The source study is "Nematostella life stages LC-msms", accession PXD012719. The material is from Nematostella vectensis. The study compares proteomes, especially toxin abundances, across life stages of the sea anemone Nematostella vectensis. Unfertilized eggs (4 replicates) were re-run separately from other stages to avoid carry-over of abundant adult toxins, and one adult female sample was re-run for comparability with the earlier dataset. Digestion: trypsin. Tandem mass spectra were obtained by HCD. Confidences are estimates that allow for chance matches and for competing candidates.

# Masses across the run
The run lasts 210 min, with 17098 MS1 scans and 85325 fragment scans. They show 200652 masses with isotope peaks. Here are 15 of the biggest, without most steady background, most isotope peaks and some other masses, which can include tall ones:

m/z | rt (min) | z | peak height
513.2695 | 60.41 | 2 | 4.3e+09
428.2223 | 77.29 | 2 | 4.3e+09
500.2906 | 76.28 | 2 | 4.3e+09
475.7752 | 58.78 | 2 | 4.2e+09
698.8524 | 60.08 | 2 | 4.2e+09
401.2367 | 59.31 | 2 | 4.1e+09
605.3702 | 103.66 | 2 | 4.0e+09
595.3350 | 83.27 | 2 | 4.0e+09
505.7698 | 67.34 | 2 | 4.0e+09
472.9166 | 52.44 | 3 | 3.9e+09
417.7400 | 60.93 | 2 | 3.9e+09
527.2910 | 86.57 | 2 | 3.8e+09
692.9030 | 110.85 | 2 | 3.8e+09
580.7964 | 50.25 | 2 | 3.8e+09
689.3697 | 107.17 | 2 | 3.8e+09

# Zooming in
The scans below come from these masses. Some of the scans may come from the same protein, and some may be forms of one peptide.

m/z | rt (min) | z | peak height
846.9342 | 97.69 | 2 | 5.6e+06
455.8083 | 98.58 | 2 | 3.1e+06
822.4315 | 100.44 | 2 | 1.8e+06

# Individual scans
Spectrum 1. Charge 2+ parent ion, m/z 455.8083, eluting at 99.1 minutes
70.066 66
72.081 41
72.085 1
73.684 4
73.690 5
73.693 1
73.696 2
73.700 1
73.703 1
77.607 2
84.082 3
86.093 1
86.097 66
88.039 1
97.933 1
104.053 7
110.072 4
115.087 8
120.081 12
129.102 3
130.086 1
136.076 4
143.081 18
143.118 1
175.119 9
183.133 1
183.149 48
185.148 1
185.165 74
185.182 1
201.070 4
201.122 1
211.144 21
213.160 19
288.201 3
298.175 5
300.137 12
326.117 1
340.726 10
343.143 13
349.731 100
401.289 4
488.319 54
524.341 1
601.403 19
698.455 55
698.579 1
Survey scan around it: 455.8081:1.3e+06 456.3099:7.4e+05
Top hit: VLPLSLLR
Estimated confidence: confident, 99%
Alternative assignments: none found
Identified fragments: 349.731: y6++, 185.165: a2, 86.097: immonium L/I, 70.066: immonium P, 698.455: y6, 488.319: y4, 183.149: int LP-CO, 72.081: immonium V, 211.144: int LP, 601.403: y5, 213.160: b2, 340.726: y6-H2O++, 175.119: y1, 298.175: int PLS, 401.289: y3, 288.201: y2, 201.122: int LS, 524.341: int PLSLL

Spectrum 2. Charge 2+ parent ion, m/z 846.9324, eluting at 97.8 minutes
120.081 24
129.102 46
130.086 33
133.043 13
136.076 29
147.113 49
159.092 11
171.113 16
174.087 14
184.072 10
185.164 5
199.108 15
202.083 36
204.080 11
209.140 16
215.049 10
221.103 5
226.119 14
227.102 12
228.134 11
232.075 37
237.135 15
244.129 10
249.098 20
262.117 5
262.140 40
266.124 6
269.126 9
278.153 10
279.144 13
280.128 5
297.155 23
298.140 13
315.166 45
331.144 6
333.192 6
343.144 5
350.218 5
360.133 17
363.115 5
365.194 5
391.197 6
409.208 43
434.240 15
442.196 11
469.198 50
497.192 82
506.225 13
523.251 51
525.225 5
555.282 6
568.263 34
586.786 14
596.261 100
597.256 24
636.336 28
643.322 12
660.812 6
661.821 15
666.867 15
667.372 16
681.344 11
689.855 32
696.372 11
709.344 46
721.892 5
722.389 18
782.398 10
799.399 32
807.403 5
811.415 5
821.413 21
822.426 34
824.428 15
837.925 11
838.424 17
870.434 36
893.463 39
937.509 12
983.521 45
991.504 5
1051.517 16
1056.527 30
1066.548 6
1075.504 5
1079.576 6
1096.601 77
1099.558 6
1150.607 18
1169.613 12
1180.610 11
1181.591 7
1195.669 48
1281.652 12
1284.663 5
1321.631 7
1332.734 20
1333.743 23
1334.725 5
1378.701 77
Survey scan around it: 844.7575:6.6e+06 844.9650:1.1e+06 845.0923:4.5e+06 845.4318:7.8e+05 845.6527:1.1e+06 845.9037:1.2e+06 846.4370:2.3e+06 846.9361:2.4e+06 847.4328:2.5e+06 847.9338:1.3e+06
Top hit: NSLPTNELQVYTWK
Estimated confidence: confident, 99%
Alternative assignments: none found
Identified fragments: 1378.701: y11, 147.113: y1, 129.102: y1-H2O, 315.166: b3, 202.083: b2, 130.086: y1-NH3, 689.855: y11++, 136.076: immonium Y, 297.155: b3-H2O, 838.424: parent-NH3++, 824.428: y6, 434.240: y3, 174.087: a2, 298.140: b3-NH3, 937.509: y7, 1281.652: y10, 837.925: parent-H2O++, 1180.610: y9, 159.092: immonium W, 442.196: int PTNE, 696.372: y5, 681.344: y11-NH3++, 184.072: b2-H2O, 1066.548: y8, 333.192: y2, 391.197: int QVY, 555.282: int PTNEL, 807.403: y6-NH3
Probable co-eluting peptide: AC[Carbamidomethyl]QHVILAYLNFDK, 2+, precursor 846.43. Ions: 232.075: b2, 262.140: y2, 360.133: b3, 409.208: y3, 497.192: b4, 523.251: y4, 596.261: b5, 636.336: y5, 709.344: b6, 799.399: y6, 822.426: b7, 870.434: y7, 893.463: b8, 983.521: y8, 1056.527: b9, 1096.601: y9, 1169.613: b10, 1195.669: y10, 1332.734: y11

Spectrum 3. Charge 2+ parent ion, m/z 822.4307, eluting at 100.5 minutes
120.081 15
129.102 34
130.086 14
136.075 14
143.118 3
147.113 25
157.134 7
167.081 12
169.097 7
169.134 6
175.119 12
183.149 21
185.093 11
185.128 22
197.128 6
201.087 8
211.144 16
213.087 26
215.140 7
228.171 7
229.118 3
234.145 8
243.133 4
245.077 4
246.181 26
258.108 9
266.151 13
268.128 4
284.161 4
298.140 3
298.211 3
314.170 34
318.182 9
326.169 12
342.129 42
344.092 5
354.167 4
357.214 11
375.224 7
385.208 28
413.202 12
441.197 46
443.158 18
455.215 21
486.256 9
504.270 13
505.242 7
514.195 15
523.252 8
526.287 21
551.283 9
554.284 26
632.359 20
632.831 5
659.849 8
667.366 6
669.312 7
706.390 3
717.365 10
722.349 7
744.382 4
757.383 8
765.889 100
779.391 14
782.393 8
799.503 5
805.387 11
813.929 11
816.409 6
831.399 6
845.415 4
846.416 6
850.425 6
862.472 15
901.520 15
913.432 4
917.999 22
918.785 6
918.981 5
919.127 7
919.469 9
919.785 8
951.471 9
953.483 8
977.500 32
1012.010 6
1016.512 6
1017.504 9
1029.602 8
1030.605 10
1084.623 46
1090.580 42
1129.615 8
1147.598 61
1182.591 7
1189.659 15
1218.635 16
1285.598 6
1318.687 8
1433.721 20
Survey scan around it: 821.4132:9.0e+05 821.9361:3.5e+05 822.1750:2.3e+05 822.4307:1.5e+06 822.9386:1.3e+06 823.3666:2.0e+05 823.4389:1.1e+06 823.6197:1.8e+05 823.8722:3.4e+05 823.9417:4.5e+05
Top hit: IPDEVIDMVKEEVK
Estimated confidence: confident, 99%
Alternative assignments: none found
Identified fragments: 765.889: y13++, 441.197: int PDEV, 1090.580: y9, 342.129: int PDE, 129.102: y1-H2O, 977.500: y8, 554.284: b5, 246.181: y2, 147.113: y1, 183.149: a2, 455.215: b4, 526.287: a5, 632.359: y5, 1433.721: y12, 211.144: b2, 1189.659: y10, 862.472: y7, 130.086: y1-NH3, 504.270: y4, 326.169: b3, 357.214: y3-H2O, 717.365: y12++, 486.256: y4-H2O, 1318.687: y11, 782.393: b7, 757.383: y13-NH3++, 659.849: y11++, 375.224: y3, 228.171: y2-H2O, 669.312: int PDEVID, 667.366: b6, 913.432: b8

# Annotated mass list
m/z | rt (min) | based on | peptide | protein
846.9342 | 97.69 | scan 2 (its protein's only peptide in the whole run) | NSLPTNELQVYTWK | 18 kDa Sin3-associated polypeptide (A7RY60) (rests on one peptide)
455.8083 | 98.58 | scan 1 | VLPLSLLR | LSM4
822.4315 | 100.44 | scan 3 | IPDEVIDMVKEEVK | LSM4

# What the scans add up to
- Scans 1 and 3: 2 peptides of U6 snRNA-associated Sm-like protein LSm4 (LSM4, A7RTS4). These scans cover residues 2-9 and 72-85 of its 137 residues.